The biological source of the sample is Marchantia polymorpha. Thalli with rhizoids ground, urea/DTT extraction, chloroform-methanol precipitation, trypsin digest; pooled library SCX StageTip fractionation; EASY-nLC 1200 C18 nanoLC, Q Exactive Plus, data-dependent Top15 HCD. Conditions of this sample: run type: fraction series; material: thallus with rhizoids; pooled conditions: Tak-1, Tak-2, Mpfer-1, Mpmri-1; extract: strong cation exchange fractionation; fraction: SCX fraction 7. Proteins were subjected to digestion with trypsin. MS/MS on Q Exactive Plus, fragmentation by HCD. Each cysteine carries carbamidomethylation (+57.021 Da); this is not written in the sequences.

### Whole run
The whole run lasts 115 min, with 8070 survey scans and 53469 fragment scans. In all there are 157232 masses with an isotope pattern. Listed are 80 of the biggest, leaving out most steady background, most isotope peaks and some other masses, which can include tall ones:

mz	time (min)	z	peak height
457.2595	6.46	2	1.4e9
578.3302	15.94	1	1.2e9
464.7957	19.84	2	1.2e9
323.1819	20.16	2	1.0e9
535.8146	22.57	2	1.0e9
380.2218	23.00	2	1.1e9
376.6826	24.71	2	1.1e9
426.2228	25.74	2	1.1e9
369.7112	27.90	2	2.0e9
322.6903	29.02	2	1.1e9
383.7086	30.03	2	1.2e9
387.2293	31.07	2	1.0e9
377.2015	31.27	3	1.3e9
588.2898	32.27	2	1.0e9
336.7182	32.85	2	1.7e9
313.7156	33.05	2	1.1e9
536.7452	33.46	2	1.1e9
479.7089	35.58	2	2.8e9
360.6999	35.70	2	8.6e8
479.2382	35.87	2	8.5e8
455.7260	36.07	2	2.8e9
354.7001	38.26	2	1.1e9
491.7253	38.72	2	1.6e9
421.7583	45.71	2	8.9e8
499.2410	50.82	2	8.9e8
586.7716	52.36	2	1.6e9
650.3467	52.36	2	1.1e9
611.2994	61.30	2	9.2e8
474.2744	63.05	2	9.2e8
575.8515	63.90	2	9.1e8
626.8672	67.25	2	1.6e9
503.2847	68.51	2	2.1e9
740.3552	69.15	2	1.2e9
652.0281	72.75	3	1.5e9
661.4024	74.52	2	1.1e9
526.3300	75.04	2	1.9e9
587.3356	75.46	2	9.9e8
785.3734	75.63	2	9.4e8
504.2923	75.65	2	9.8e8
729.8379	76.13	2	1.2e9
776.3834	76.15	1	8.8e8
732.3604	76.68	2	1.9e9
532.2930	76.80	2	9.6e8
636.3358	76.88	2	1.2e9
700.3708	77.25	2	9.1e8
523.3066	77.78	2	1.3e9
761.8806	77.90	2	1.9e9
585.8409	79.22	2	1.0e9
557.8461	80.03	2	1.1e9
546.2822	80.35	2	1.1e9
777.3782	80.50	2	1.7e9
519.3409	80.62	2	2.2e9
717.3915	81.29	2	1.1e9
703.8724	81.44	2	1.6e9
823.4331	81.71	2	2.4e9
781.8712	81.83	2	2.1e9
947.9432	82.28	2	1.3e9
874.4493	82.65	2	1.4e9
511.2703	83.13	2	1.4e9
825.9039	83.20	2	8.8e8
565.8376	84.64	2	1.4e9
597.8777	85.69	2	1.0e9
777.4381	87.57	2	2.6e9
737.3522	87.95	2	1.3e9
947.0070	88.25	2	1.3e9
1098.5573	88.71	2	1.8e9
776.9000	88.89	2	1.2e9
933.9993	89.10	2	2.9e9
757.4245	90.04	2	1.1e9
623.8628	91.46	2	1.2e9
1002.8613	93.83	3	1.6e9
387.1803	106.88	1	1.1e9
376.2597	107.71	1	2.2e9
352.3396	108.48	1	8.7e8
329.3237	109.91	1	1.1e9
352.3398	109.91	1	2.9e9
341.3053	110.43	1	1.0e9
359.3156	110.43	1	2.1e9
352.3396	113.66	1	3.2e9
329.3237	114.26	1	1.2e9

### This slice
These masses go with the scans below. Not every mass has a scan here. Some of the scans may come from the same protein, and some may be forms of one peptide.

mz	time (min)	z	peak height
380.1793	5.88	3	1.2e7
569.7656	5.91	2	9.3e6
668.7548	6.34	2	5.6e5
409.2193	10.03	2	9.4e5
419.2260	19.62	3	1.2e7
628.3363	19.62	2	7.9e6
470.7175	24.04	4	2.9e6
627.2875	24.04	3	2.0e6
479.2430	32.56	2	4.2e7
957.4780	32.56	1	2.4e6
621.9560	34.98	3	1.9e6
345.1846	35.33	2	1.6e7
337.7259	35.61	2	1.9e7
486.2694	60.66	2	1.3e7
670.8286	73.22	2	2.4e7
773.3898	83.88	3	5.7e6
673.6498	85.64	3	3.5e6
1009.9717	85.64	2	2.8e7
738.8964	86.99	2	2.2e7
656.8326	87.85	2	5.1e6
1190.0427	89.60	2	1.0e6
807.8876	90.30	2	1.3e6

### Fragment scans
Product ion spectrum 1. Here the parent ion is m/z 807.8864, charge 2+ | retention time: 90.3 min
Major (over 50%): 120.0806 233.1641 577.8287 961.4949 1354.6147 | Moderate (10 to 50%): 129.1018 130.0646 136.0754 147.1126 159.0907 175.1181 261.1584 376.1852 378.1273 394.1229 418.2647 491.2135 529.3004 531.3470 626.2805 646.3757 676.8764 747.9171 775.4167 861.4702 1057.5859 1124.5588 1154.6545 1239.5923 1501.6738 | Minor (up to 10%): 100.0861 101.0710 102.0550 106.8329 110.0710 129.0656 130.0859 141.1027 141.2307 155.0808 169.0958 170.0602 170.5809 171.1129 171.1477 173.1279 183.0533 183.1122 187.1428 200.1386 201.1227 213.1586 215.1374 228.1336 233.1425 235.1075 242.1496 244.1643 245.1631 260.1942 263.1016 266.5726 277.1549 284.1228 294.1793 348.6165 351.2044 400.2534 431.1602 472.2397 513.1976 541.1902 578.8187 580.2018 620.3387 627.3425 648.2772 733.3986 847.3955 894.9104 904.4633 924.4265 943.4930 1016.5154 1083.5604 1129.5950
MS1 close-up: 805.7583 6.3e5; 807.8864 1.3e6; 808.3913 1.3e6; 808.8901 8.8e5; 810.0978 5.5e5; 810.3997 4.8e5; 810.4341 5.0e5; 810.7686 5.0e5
Fragment annotation:
  147.1126 y1
  260.1942 y2
  418.2647 y4
  531.3470 y5
  646.3757 y6
  775.4167 y7
  961.4949 y8
  1124.5588 y9
  1239.5923 y10
  1354.6147 y11
  1501.6738 y12
  261.1584 b2
  376.1852 b3
  491.2135 b4
  129.1018 y1-H2O
  130.0859 y1-NH3
  400.2534 y4-H2O
  943.4930 y8-H2O
  472.2397 y8-H2O²⁺
  233.1641 a2
  171.1129 IG internal
  187.1428 TI-CO internal
  215.1374 TI internal
  235.1075 FD-CO internal
  263.1016 FD internal
  378.1273 FDD internal
  394.1229 DDY internal
  541.1902 FDDY internal
  580.2018 DDYW internal
  102.0550 imm E
  120.0806 imm F
  136.0754 imm Y
  159.0907 imm W
Match: LFDDYWEDIGTIK [99%]

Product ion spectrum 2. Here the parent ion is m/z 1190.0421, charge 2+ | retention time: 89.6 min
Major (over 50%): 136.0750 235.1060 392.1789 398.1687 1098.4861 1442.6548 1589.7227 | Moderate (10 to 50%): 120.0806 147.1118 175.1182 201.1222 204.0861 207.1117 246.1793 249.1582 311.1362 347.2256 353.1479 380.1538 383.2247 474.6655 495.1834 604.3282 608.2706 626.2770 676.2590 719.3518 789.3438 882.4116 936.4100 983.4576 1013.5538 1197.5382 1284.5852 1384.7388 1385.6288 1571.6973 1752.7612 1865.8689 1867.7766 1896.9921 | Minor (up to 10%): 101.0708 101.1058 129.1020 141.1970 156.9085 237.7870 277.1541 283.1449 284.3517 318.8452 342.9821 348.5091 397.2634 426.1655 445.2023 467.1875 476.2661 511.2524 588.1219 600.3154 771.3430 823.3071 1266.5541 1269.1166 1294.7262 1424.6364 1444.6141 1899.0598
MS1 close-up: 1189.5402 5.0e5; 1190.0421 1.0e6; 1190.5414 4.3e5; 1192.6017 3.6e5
Fragment annotation:
  147.1118 y1
  347.2256 y3
  476.2661 y4
  604.3282 y5
  719.3518 y6
  882.4116 y7
  983.4576 y8
  1098.4861 y9
  1284.5852 y11
  1385.6288 y12
  1442.6548 y13
  1589.7227 y14
  235.1060 b2
  398.1687 b3
  511.2524 b4
  626.2770 b5
  789.3438 b6
  936.4100 b7
  129.1020 y1-H2O
  1424.6364 y13-H2O
  1571.6973 y14-H2O
  380.1538 b3-H2O
  608.2706 b5-H2O
  207.1117 a2
  201.1222 SL internal
  249.1582 YI-CO internal
  277.1541 YI internal
  311.1362 FY internal
  392.1789 YID internal
  426.1655 DYF internal
  101.0708 imm Q
  101.1058 imm K
  120.0806 imm F
  136.0750 imm Y
Match: SFYIDYFGTSVDTYDQESLK via the M+1 peak [99%]

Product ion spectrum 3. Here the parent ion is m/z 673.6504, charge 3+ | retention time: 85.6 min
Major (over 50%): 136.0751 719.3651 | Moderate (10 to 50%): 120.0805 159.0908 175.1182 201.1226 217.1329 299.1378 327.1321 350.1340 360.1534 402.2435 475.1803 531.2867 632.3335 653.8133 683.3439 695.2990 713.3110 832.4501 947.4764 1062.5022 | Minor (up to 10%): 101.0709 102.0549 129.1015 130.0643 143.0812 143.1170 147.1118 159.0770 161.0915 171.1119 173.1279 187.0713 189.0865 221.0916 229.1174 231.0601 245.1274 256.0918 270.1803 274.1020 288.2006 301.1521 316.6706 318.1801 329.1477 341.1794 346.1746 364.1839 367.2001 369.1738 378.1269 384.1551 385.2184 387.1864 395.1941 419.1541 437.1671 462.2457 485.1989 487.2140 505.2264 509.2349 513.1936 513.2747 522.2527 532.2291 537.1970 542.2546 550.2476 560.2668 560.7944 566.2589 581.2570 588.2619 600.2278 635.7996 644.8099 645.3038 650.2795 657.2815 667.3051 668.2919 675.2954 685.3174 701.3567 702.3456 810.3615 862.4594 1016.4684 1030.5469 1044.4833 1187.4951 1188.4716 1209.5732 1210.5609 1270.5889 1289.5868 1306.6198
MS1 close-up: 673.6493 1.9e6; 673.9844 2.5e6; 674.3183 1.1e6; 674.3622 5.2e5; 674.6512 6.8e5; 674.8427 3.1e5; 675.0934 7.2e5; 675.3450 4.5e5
Fragment annotation:
  175.1182 y1
  288.2006 y2
  402.2435 y3
  531.2867 y4
  632.3335 y5
  316.6706 y5²⁺
  719.3651 y6
  832.4501 y7
  947.4764 y8
  1062.5022 y9
  1209.5732 y10
  1306.6198 y11
  653.8133 y11²⁺
  327.1321 b2
  384.1551 b3
  513.1936 b4
  600.2278 b5
  713.3110 b6
  810.3615 b7
  1187.4951 b10
  385.2184 y3-NH3
  513.2747 y4-H2O
  701.3567 y6-H2O
  702.3456 y6-NH3
  1044.4833 y9-H2O
  1289.5868 y11-NH3
  644.8099 y11-H2O²⁺
  645.3038 y11-NH3²⁺
  695.2990 b6-H2O
  299.1378 a2
  485.1989 a4
  685.3174 a6
  159.0770 GE-CO internal
  161.0915 ST-CO internal
  173.1279 SL-CO internal
  187.0713 GE internal
  189.0865 ST internal
  201.1226 SL internal
  217.1329 PF-CO internal
  221.0916 YG internal
  229.1174 DL internal
  231.0601 DD internal
  245.1274 PF internal
  256.0918 GES-H2O internal
  274.1020 GES internal
  350.1340 YGE internal
  360.1534 PFD internal
  378.1269 FDD internal
  387.1864 GESL internal
  437.1671 YGES internal
  475.1803 PFDD internal
  588.2619 PFDDL internal
  675.2954 PFDDLS internal
  102.0549 imm E
  120.0805 imm F
  136.0751 imm Y
Match: YYGESLPFDDLSTENLR [99%]

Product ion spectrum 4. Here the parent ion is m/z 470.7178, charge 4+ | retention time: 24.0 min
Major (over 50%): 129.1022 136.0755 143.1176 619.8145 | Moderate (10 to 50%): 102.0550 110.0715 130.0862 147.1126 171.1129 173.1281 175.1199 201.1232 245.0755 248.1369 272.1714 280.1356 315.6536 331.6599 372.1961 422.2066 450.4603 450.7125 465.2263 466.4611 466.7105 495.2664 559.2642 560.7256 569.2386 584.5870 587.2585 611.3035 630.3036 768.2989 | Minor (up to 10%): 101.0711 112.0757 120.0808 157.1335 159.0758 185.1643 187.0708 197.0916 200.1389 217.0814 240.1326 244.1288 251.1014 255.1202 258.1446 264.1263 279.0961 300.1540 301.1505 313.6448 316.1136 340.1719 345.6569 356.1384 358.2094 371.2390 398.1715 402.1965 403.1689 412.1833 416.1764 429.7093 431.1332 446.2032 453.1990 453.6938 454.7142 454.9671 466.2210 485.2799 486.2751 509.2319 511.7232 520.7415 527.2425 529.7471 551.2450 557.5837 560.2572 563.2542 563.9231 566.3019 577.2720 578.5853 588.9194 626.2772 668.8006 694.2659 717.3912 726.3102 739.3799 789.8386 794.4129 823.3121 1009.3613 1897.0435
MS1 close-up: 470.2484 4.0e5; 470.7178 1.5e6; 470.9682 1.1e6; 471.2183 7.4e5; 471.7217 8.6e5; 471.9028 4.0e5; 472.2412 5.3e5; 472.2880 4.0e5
Fragment annotation:
  147.1126 y1
  422.2066 y3
  559.2642 y4
  280.1356 y4²⁺
  630.3036 y5
  315.6536 y5²⁺
  372.1961 y6²⁺
  429.7093 y7²⁺
  465.2263 y8²⁺
  529.7471 y9²⁺
  587.2585 y10²⁺
  668.8006 y11²⁺
  446.2032 y11³⁺
  726.3102 y12²⁺
  527.2425 y13³⁺
  584.5870 y15³⁺
  301.1505 b3
  511.7232 b9²⁺
  569.2386 b10²⁺
  578.5853 b15³⁺
  129.1022 y1-H2O
  130.0862 y1-NH3
  258.1446 y2-NH3
  358.2094 y3-CH4SO
  495.2664 y4-CH4SO
  248.1369 y4-CH4SO²⁺
  566.3019 y5-CH4SO
  794.4129 y7-CH4SO
  520.7415 y9-H2O²⁺
  264.1263 b5-NH3²⁺
  345.6569 b6-NH3²⁺
  403.1689 b7-NH3²⁺
  560.7256 b10-NH3²⁺
  454.7142 precursor-CH4SO⁴⁺
  466.2210 precursor-H2O⁴⁺
  466.4611 precursor-NH3⁴⁺
  300.1540 ADL internal
  316.1136 DEA internal
  356.1384 AHM(ox) internal
  416.1764 GDKD internal
  101.0711 imm Q
  102.0550 imm E
  110.0715 imm H
  136.0755 imm Y
  454.9671 precursor-CH4SO⁴⁺ M+1
  466.7105 precursor-NH3⁴⁺ M+1
Match: KGDKDYDEADLAHM(ox)QK [99%]

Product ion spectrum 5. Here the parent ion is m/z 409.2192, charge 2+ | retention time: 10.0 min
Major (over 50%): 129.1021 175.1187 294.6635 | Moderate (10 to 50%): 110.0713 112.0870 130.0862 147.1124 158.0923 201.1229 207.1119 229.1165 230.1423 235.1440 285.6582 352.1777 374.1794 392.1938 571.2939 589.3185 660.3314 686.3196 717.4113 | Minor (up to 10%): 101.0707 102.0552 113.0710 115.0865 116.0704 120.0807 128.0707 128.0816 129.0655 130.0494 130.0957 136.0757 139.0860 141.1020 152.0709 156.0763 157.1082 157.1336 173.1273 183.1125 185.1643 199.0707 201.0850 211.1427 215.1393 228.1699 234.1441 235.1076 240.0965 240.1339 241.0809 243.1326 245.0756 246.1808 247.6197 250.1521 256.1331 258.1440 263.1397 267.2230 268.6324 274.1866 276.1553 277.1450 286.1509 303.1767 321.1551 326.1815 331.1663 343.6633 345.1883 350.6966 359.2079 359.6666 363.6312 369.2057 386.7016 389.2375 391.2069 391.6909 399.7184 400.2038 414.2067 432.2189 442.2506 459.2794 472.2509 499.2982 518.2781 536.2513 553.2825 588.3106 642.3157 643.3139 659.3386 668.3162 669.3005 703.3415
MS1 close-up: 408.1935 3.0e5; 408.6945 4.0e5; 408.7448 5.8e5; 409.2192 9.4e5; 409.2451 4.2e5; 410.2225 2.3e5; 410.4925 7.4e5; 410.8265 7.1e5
Fragment annotation: -
Match: unassigned

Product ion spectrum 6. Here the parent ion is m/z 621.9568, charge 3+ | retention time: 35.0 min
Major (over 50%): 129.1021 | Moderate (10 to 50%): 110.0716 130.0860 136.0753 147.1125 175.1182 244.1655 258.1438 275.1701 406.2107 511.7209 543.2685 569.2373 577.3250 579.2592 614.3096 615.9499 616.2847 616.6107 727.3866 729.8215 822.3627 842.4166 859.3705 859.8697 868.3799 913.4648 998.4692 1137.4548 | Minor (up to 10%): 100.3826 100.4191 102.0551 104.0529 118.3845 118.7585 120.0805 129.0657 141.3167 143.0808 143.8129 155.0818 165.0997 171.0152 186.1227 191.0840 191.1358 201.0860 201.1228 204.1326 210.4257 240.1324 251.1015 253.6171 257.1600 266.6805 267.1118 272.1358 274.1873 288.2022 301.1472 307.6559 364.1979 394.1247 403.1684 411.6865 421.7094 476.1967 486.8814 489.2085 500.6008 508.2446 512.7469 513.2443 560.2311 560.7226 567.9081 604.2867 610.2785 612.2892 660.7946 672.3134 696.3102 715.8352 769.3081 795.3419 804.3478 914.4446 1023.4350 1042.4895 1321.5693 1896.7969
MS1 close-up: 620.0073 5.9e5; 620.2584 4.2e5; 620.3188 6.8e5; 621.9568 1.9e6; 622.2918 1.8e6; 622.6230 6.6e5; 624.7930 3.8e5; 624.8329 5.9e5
Relative to scan 4, the neutral mass is about 15.99 Da lighter. Recurring here: scan 4's b3, b9²⁺, b10²⁺ and y1. Moved by the same mass, divided by the ion's charge: scan 4's y3 to 406.2107, y4 to 543.2685, y4²⁺ to 272.1358, y5 to 614.3096, y5²⁺ to 307.6559.
Fragment annotation:
  147.1125 y1
  275.1701 y2
  406.2107 y3
  543.2685 y4
  272.1358 y4²⁺
  614.3096 y5
  307.6559 y5²⁺
  727.3866 y6
  364.1979 y6²⁺
  842.4166 y7
  421.7094 y7²⁺
  913.4648 y8
  1042.4895 y9
  579.2592 y10²⁺
  660.7946 y11²⁺
  868.3799 y15²⁺
  186.1227 b2
  301.1472 b3
  822.3627 b7
  411.6865 b7²⁺
  476.1967 b8²⁺
  511.7209 b9²⁺
  1137.4548 b10
  569.2373 b10²⁺
  1321.5693 b12
  729.8215 b13²⁺
  795.3419 b14²⁺
  859.3705 b15²⁺
  129.1021 y1-H2O
  130.0860 y1-NH3
  257.1600 y2-H2O
  258.1438 y2-NH3
  512.7469 y9-H2O²⁺
  513.2443 y9-NH3²⁺
  859.8697 y15-NH3²⁺
  804.3478 b7-H2O
  403.1684 b7-NH3²⁺
  560.2311 b10-H2O²⁺
  560.7226 b10-NH3²⁺
  615.9499 precursor-H2O³⁺
  616.2847 precursor-NH3³⁺
  201.0860 EA internal
  394.1247 DYD internal
  102.0551 imm E
  104.0529 imm M
  110.0716 imm H
  136.0753 imm Y
Match: KGDKDYDEADLAHMQK [99%]

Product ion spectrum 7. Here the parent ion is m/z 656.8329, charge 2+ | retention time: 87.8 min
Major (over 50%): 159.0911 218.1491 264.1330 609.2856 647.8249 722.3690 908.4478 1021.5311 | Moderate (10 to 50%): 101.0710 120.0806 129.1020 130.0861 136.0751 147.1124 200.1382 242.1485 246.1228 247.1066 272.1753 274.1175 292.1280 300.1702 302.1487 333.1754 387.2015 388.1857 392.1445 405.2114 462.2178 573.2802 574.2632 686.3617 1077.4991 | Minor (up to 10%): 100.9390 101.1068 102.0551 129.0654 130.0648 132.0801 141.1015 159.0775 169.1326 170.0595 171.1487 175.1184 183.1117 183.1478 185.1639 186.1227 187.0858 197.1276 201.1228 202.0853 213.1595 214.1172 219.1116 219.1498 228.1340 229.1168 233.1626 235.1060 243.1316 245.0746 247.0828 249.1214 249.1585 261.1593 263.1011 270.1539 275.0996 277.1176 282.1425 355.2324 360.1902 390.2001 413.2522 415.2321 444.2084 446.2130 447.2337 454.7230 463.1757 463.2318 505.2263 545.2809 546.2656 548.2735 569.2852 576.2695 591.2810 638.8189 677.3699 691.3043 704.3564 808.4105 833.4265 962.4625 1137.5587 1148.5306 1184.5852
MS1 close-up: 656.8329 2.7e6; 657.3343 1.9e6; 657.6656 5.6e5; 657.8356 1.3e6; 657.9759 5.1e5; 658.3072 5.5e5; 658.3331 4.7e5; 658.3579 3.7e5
Fragment annotation:
  147.1124 y1
  218.1491 y2
  333.1754 y3
  462.2178 y4
  609.2856 y5
  722.3690 y6
  908.4478 y7
  454.7230 y7²⁺
  1021.5311 y8
  1184.5852 y9
  292.1280 b2
  405.2114 b3
  129.1020 y1-H2O
  130.0861 y1-NH3
  200.1382 y2-H2O
  201.1228 y2-NH3
  444.2084 y4-H2O
  704.3564 y6-H2O
  446.2130 y7-NH3²⁺
  274.1175 b2-H2O
  275.0996 b2-NH3
  387.2015 b3-H2O
  388.1857 b3-NH3
  573.2802 b4-H2O
  574.2632 b4-NH3
  686.3617 b5-H2O
  833.4265 b6-H2O
  1077.4991 b8-H2O
  1148.5306 b9-H2O
  101.0710 a1
  264.1330 a2
  647.8249 precursor-H2O²⁺
  233.1626 LF-CO internal
  245.0746 ED internal
  249.1214 FE-CO internal
  261.1593 LF internal
  272.1753 LW-CO internal
  277.1176 FE internal
  300.1702 LW internal
  390.2001 LFE internal
  392.1445 FED internal
  413.2522 LWL internal
  447.2337 WLF internal
  463.2318 YLW internal
  505.2263 LFED internal
  101.1068 imm K
  102.0551 imm E
  120.0806 imm F
  136.0751 imm Y
  159.0911 imm W
  219.1498 y2 M+1
Match: QYLWLFEDAK [99%]

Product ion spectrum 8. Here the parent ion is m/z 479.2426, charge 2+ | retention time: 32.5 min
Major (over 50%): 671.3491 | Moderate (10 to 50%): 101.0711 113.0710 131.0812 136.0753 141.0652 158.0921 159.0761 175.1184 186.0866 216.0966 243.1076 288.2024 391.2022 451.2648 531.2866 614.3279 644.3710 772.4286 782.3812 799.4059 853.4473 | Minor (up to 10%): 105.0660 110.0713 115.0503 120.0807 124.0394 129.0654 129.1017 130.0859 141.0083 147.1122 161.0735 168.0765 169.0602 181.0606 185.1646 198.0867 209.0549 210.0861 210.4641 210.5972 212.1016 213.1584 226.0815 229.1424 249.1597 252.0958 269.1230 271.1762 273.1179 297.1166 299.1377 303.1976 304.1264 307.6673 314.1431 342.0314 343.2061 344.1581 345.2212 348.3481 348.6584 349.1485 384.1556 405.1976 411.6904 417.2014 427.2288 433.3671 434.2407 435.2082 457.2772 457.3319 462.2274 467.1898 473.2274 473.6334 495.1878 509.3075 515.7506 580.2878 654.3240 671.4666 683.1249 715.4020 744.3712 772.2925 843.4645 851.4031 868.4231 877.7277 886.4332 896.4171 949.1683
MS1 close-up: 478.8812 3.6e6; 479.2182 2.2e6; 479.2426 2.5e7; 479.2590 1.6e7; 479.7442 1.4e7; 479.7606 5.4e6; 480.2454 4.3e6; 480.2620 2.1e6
Fragment annotation:
  175.1184 y1
  288.2024 y2
  451.2648 y3
  614.3279 y4
  307.6673 y4²⁺
  671.3491 y5
  799.4059 y6
  886.4332 y7
  159.0761 b2
  344.1581 b4
  158.0921 y1-NH3
  271.1762 y2-NH3
  434.2407 y3-NH3
  654.3240 y5-NH3
  782.3812 y6-NH3
  868.4231 y7-H2O
  435.2082 y7-NH3²⁺
  141.0652 b2-H2O
  269.1230 b3-H2O
  131.0812 a2
  198.0867 SQ-H2O internal
  216.0966 SQ internal
  273.1179 SQG internal
  349.1485 QGY internal
  384.1556 GYY internal
  101.0711 imm Q
  136.0753 imm Y
Match: ASQGYYIR [99%]
Another precursor seems to contribute: NAGAIGEGIR (2+), giving b2 186.0866, b3 243.1076, b4 314.1431, y3 345.2212, b5 427.2288, y5 531.2866, y6 644.3710, y8 772.4286, y9 843.4645

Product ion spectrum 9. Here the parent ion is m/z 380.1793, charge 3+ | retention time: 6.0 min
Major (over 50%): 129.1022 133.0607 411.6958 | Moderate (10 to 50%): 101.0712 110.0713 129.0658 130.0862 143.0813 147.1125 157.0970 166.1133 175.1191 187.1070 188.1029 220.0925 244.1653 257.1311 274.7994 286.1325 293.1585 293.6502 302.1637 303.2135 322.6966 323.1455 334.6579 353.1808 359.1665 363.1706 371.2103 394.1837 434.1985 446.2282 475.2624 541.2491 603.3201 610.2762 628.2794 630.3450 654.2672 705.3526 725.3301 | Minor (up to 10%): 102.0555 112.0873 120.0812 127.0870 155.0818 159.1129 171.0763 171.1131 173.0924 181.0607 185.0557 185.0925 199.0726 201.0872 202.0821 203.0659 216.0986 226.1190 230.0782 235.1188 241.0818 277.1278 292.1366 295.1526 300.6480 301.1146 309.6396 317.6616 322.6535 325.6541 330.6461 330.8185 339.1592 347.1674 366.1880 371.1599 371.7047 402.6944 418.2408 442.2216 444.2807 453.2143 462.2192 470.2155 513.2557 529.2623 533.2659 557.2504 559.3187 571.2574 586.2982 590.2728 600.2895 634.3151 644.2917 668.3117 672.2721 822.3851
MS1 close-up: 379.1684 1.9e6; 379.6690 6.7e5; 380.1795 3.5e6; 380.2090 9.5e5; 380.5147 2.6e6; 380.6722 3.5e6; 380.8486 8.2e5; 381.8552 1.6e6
Fragment annotation:
  175.1191 y1
  347.1674 y3
  434.1985 y4
  571.2574 y5
  286.1325 y5²⁺
  668.3117 y6
  334.6579 y6²⁺
  725.3301 y7
  363.1706 y7²⁺
  822.3851 y8
  411.6958 y8²⁺
  274.7994 y8³⁺
  462.2192 y9²⁺
  216.0986 b2
  277.1278 y5-H2O²⁺
  325.6541 y6-H2O²⁺
  402.6944 y8-H2O²⁺
  199.0726 b2-NH3
  188.1029 a2
  353.1808 TPGP internal
  110.0713 imm H
  112.0873 imm R-NH3
Match: NTTPGPHSGDR [99%]

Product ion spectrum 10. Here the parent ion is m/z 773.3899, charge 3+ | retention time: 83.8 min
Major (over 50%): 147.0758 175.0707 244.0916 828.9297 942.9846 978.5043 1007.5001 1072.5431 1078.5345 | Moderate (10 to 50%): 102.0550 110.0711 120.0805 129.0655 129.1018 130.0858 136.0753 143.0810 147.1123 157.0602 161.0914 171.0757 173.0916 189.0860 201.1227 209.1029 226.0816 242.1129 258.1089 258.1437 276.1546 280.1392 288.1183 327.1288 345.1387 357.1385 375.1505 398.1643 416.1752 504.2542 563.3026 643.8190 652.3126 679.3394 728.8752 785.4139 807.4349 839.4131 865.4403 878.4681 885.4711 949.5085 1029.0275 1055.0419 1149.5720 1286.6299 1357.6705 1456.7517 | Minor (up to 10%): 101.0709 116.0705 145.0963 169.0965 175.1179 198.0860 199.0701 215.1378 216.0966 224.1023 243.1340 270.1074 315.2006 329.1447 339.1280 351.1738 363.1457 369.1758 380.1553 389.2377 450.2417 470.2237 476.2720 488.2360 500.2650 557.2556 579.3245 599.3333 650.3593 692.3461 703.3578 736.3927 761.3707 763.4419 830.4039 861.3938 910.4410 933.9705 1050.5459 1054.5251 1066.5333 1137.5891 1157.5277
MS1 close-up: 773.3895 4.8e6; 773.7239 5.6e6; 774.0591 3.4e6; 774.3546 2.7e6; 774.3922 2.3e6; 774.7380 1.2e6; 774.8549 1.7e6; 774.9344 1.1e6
Fragment annotation:
  147.1123 y1
  276.1546 y2
  389.2377 y3
  476.2720 y4
  563.3026 y5
  692.3461 y6
  839.4131 y7
  910.4410 y8
  1007.5001 y9
  504.2542 y9²⁺
  1078.5345 y10
  1149.5720 y11
  1286.6299 y12
  643.8190 y12²⁺
  1357.6705 y13
  679.3394 y13²⁺
  728.8752 y14²⁺
  785.4139 y15²⁺
  828.9297 y16²⁺
  885.4711 y17²⁺
  942.9846 y18²⁺
  978.5043 y19²⁺
  1029.0275 y20²⁺
  1072.5431 y21²⁺
  175.0707 b2
  363.1457 b4
  129.1018 y1-H2O
  130.0858 y1-NH3
  258.1437 y2-H2O
  157.0602 b2-H2O
  244.0916 b3-H2O
  345.1387 b4-H2O
  416.1752 b5-H2O
  147.0758 a2
  143.0810 AA internal
  145.0963 TA-CO internal
  161.0914 ST-CO internal
  169.0965 AP internal
  171.0757 ST-H2O internal
  173.0916 TA internal
  189.0860 ST internal
  201.1227 LS internal
  209.1029 AH internal
  215.1378 LE-CO internal
  243.1340 LE internal
  270.1074 TAD-H2O internal
  280.1392 AHA internal
  288.1183 TAD internal
  351.1738 AHAA internal
  375.1505 STAD internal
  102.0550 imm E
  110.0711 imm H
  120.0805 imm F
Match: SSSTADLSLVAHAAPAFESSLEK [99%]

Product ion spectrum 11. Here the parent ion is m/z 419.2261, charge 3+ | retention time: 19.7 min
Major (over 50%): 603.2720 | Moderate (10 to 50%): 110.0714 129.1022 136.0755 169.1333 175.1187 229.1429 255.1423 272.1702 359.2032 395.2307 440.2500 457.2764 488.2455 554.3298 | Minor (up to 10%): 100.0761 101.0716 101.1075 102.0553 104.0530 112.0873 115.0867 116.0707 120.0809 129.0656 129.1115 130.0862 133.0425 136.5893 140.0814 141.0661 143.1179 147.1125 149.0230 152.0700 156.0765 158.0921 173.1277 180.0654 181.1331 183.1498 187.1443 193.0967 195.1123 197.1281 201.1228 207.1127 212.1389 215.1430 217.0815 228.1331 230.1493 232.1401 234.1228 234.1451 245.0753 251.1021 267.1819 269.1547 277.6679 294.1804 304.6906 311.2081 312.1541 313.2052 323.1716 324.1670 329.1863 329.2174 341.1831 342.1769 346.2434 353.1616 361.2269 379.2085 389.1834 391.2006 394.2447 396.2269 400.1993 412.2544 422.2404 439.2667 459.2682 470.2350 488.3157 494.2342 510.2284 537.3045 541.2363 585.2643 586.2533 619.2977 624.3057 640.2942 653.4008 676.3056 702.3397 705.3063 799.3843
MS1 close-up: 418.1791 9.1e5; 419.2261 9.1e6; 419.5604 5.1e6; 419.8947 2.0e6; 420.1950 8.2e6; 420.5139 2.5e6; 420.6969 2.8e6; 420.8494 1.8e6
Fragment annotation:
  175.1187 y1
  272.1702 y2
  136.5893 y2²⁺
  359.2032 y3
  488.2455 y4
  603.2720 y5
  702.3397 y6
  400.1993 y7²⁺
  230.1493 b2
  329.2174 b3
  457.2764 b4
  229.1429 b4²⁺
  554.3298 b5
  277.6679 b5²⁺
  653.4008 b6
  158.0921 y1-NH3
  255.1423 y2-NH3
  342.1769 y3-NH3
  470.2350 y4-H2O
  585.2643 y5-H2O
  212.1389 b2-H2O
  311.2081 b3-H2O
  439.2667 b4-H2O
  440.2500 b4-NH3
  537.3045 b5-NH3
  269.1547 b5-NH3²⁺
  101.1075 a1
  169.1333 PV-CO internal
  173.1277 TV-CO internal
  197.1281 PV internal
  201.1228 TV internal
  217.0815 ES internal
  228.1331 VQ internal
  245.0753 DE internal
  312.1541 PVD internal
  101.0716 imm Q
  102.0553 imm E
  112.0873 imm R-NH3
  129.1115 imm R
Match: KTVQPVDESPR [99%]

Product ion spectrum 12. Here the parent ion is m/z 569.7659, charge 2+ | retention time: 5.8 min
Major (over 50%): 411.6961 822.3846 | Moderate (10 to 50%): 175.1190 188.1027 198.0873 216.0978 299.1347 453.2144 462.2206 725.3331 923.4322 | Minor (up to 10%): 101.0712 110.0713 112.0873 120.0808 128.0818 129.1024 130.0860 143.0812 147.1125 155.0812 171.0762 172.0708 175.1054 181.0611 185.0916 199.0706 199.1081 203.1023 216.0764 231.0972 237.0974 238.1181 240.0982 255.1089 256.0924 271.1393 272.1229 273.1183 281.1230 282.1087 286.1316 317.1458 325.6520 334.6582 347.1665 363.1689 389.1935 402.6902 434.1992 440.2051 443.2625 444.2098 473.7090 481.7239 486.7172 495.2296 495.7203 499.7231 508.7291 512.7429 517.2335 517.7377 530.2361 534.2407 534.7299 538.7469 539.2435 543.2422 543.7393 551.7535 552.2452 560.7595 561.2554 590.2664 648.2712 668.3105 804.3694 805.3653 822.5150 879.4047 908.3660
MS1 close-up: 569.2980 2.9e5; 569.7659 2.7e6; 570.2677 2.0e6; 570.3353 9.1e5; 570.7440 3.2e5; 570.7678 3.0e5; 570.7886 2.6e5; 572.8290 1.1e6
The same neutral mass as scan 9, at another charge and at about the same time. The peaks in common include that scan's y5²⁺, y6, y6²⁺, y7, y7²⁺, y8, y8²⁺ and y9²⁺.
Fragment annotation:
  175.1190 y1
  347.1665 y3
  434.1992 y4
  286.1316 y5²⁺
  668.3105 y6
  334.6582 y6²⁺
  725.3331 y7
  363.1689 y7²⁺
  822.3846 y8
  411.6961 y8²⁺
  923.4322 y9
  462.2206 y9²⁺
  512.7429 y10²⁺
  216.0978 b2
  317.1458 b3
  273.1183 y2-NH3
  325.6520 y6-H2O²⁺
  804.3694 y8-H2O
  805.3653 y8-NH3
  402.6902 y8-H2O²⁺
  198.0873 b2-H2O
  199.0706 b2-NH3
  299.1347 b3-H2O
  473.7090 b10-H2O²⁺
  188.1027 a2
  560.7595 precursor-H2O²⁺
  561.2554 precursor-NH3²⁺
  155.0812 PG internal
  185.0916 TT-H2O internal
  199.1081 TP internal
  203.1023 TT internal
  389.1935 PGPH internal
  110.0713 imm H
  112.0873 imm R-NH3
Match: NTTPGPHSGDR [99%]

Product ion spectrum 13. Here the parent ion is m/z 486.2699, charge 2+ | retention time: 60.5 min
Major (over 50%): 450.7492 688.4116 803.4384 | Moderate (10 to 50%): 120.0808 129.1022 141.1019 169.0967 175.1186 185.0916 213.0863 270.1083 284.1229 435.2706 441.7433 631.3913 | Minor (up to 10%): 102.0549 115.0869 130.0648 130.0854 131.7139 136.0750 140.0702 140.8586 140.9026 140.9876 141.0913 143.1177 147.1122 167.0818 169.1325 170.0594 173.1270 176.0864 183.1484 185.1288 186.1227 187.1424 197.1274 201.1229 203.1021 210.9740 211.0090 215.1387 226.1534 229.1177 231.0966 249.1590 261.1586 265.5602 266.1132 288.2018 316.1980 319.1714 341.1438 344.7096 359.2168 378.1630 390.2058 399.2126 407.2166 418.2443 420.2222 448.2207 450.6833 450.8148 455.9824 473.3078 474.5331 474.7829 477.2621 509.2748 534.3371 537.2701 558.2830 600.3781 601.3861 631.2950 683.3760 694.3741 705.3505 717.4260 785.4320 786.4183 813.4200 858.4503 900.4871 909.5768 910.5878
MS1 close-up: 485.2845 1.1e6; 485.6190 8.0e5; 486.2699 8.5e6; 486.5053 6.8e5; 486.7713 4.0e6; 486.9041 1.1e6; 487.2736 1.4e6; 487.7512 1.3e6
Fragment annotation:
  175.1186 y1
  288.2018 y2
  435.2706 y3
  534.3371 y4
  631.3913 y5
  316.1980 y5²⁺
  688.4116 y6
  344.7096 y6²⁺
  803.4384 y7
  900.4871 y8
  450.7492 y8²⁺
  169.0967 b2
  284.1229 b3
  341.1438 b4
  537.2701 b6
  418.2443 y3-NH3
  785.4320 y7-H2O
  786.4183 y7-NH3
  441.7433 y8-H2O²⁺
  266.1132 b3-H2O
  141.1019 a2
  477.2621 precursor-H2O²⁺
  169.1325 PV-CO internal
  185.0916 PD-CO internal
  197.1274 PV internal
  213.0863 PD internal
  261.1586 FL internal
  270.1083 PDG internal
  120.0808 imm F
Match: APDGPVFLR [99%]

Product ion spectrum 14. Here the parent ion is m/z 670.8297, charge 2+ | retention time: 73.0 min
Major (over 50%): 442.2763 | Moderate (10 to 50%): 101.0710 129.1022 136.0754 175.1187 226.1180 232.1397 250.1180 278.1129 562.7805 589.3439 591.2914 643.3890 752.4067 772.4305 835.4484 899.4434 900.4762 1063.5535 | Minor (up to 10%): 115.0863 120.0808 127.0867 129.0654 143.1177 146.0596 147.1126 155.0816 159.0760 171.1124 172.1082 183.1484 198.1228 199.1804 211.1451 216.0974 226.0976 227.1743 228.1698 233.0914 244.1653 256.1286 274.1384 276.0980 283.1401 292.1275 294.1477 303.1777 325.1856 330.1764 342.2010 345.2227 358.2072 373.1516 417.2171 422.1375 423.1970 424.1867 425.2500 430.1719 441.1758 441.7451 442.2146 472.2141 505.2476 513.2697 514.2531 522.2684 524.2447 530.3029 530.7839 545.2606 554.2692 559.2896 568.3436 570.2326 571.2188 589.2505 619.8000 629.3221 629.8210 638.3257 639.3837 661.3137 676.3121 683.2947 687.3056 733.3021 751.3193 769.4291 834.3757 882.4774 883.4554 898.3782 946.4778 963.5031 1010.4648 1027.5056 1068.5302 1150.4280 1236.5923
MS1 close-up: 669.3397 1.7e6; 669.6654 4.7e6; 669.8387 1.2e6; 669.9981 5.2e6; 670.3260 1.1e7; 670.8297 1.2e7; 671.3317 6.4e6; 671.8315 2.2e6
Fragment annotation:
  175.1187 y1
  303.1777 y2
  417.2171 y3
  530.3029 y4
  643.3890 y5
  772.4305 y6
  1063.5535 y8
  278.1129 b2
  441.1758 b3
  882.4774 y7-H2O
  883.4554 y7-NH3
  441.7451 y7-H2O²⁺
  250.1180 a2
  101.0710 imm Q
  136.0754 imm Y
Match: NYYQELLNQR [90%]
Another precursor seems to contribute: TGGPQM(ox)YFPLGR (2+), giving b2 159.0760, b3 216.0974, y2 232.1397, y3 345.2227, y4 442.2763, y5 589.3439, y6 752.4067, b8 898.3782, y7 899.4434, y8 1027.5056

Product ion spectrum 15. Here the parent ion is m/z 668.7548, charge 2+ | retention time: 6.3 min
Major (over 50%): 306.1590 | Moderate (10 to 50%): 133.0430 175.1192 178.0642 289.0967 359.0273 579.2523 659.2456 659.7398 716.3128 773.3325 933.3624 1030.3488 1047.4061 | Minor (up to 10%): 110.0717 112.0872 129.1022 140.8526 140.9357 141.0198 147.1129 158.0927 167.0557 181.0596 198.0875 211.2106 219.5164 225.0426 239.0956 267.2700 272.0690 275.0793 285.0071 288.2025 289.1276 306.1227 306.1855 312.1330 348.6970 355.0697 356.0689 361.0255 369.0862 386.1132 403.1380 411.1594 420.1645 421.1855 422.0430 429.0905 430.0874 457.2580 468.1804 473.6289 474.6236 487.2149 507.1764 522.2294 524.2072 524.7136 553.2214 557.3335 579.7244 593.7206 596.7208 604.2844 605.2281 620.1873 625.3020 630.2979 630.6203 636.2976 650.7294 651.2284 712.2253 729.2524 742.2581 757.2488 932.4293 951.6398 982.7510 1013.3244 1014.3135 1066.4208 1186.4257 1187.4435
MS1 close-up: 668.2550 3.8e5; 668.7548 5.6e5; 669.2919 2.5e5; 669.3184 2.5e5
Fragment annotation:
  175.1192 y1
  306.1590 y2
  421.1855 y3
  522.2294 y4
  579.2523 y5
  716.3128 y6
  773.3325 y7
  933.3624 y8
  1047.4061 y9
  524.2072 y9²⁺
  289.0967 b2
  403.1380 b3
  620.1873 b5
  757.2488 b6
  1030.3488 b9
  158.0927 y1-NH3
  289.1276 y2-NH3
  579.7244 y10-NH3²⁺
  272.0690 b2-NH3
  386.1132 b3-NH3
  1013.3244 b9-NH3
  133.0430 a1
  729.2524 a6
  659.2456 precursor-H2O²⁺
  659.7398 precursor-NH3²⁺
  275.0793 NC internal
  411.1594 HGTD internal
  110.0717 imm H
  112.0872 imm R-NH3
  524.7136 y9²⁺ M+1
Match: CQNCGHGTDMR via the M+1 peak [99%]

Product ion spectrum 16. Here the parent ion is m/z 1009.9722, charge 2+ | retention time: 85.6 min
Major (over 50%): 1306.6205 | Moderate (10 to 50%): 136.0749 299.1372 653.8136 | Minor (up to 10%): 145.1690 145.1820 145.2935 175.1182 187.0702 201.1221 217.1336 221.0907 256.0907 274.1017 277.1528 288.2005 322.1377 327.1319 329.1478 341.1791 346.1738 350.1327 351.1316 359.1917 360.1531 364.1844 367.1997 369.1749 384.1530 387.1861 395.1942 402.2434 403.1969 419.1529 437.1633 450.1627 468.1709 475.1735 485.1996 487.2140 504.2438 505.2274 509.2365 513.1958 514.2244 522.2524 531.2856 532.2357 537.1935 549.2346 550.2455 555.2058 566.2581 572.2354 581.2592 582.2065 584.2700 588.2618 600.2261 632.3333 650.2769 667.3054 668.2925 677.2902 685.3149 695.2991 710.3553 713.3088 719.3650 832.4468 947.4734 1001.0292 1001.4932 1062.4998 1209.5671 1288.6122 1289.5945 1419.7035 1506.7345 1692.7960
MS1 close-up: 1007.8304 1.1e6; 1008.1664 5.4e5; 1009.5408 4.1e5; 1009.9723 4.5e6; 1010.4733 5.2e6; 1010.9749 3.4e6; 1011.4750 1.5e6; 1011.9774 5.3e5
The same neutral mass as scan 3, in a different charge state and at about the same time. Recurring here: that scan's y5, y6, y7, y8, y9, y10, y11 and y11²⁺.
Fragment annotation:
  175.1182 y1
  288.2005 y2
  402.2434 y3
  531.2856 y4
  632.3333 y5
  719.3650 y6
  832.4468 y7
  947.4734 y8
  1062.4998 y9
  1209.5671 y10
  1306.6205 y11
  653.8136 y11²⁺
  1419.7035 y12
  710.3553 y12²⁺
  1506.7345 y13
  1692.7960 y15
  327.1319 b2
  384.1530 b3
  513.1958 b4
  600.2261 b5
  713.3088 b6
  1288.6122 y11-H2O
  1289.5945 y11-NH3
  695.2991 b6-H2O
  299.1372 a2
  485.1996 a4
  572.2354 a5
  685.3149 a6
  187.0702 GE internal
  201.1221 SL internal
  221.0907 YG internal
  256.0907 GES-H2O internal
  274.1017 GES internal
  350.1327 YGE internal
  360.1531 PFD internal
  387.1861 GESL internal
  437.1633 YGES internal
  588.2618 PFDDL internal
  136.0749 imm Y
Match: YYGESLPFDDLSTENLR [99%]

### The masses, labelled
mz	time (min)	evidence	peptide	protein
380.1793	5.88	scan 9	NTTPGPHSGDR	Serine protease EDA2 (A0A176WHN4)
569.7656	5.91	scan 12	NTTPGPHSGDR	Serine protease EDA2 (A0A176WHN4)
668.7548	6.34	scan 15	CQNCGHGTDMR via the M+1 peak	Serine protease EDA2 (A0A176WHN4)
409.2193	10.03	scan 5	unknown	-
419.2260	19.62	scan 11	KTVQPVDESPR	glucose-1-phosphate adenylyltransferase (A0A176VWH1)
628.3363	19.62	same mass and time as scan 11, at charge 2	KTVQPVDESPR	glucose-1-phosphate adenylyltransferase (A0A176VWH1)
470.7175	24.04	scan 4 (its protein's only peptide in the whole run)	KGDKDYDEADLAHM(ox)QK	Translation machinery associated TMA7 (A0A176VTQ7) (rests on one peptide)
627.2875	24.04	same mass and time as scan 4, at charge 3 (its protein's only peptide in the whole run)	KGDKDYDEADLAHM(ox)QK	Translation machinery associated TMA7 (A0A176VTQ7) (rests on one peptide)
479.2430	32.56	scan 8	ASQGYYIR	glucose-1-phosphate adenylyltransferase (A0A176VWH1)
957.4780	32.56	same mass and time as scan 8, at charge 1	ASQGYYIR	glucose-1-phosphate adenylyltransferase (A0A176VWH1)
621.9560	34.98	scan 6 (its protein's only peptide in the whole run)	KGDKDYDEADLAHMQK	Translation machinery associated TMA7 (A0A176VTQ7) (rests on one peptide)
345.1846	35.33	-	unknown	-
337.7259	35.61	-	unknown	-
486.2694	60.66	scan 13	APDGPVFLR	Serine protease EDA2 (A0A176WHN4)
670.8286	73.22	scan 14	NYYQELLNQR	Serine protease EDA2 (A0A176WHN4)
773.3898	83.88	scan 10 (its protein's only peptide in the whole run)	SSSTADLSLVAHAAPAFESSLEK	VOC domain-containing protein (A0A176WMS5) (rests on one peptide)
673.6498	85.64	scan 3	YYGESLPFDDLSTENLR	Serine protease EDA2 (A0A176WHN4)
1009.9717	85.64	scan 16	YYGESLPFDDLSTENLR	Serine protease EDA2 (A0A176WHN4)
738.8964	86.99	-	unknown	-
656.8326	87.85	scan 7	QYLWLFEDAK	glucose-1-phosphate adenylyltransferase (A0A176VWH1)
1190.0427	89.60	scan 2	SFYIDYFGTSVDTYDQESLK via the M+1 peak	Serine protease EDA2 (A0A176WHN4)
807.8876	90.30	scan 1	LFDDYWEDIGTIK	glucose-1-phosphate adenylyltransferase (A0A176VWH1)

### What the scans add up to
- Scans 1, 7, 8 and 11: 4 peptides of glucose-1-phosphate adenylyltransferase (AXG93_4080s1120, A0A176VWH1). These scans cover residues 85-95, 260-269, 409-421 and 561-568 of its 586 residues.
- Scans 2, 3, 9, 12, 13, 14, 15 and 16: 6 peptides of Serine protease EDA2 (AXG93_685s1100, A0A176WHN4). These scans cover residues 106-114, 147-163, 179-188, 333-363 and 456-466 of its 513 residues.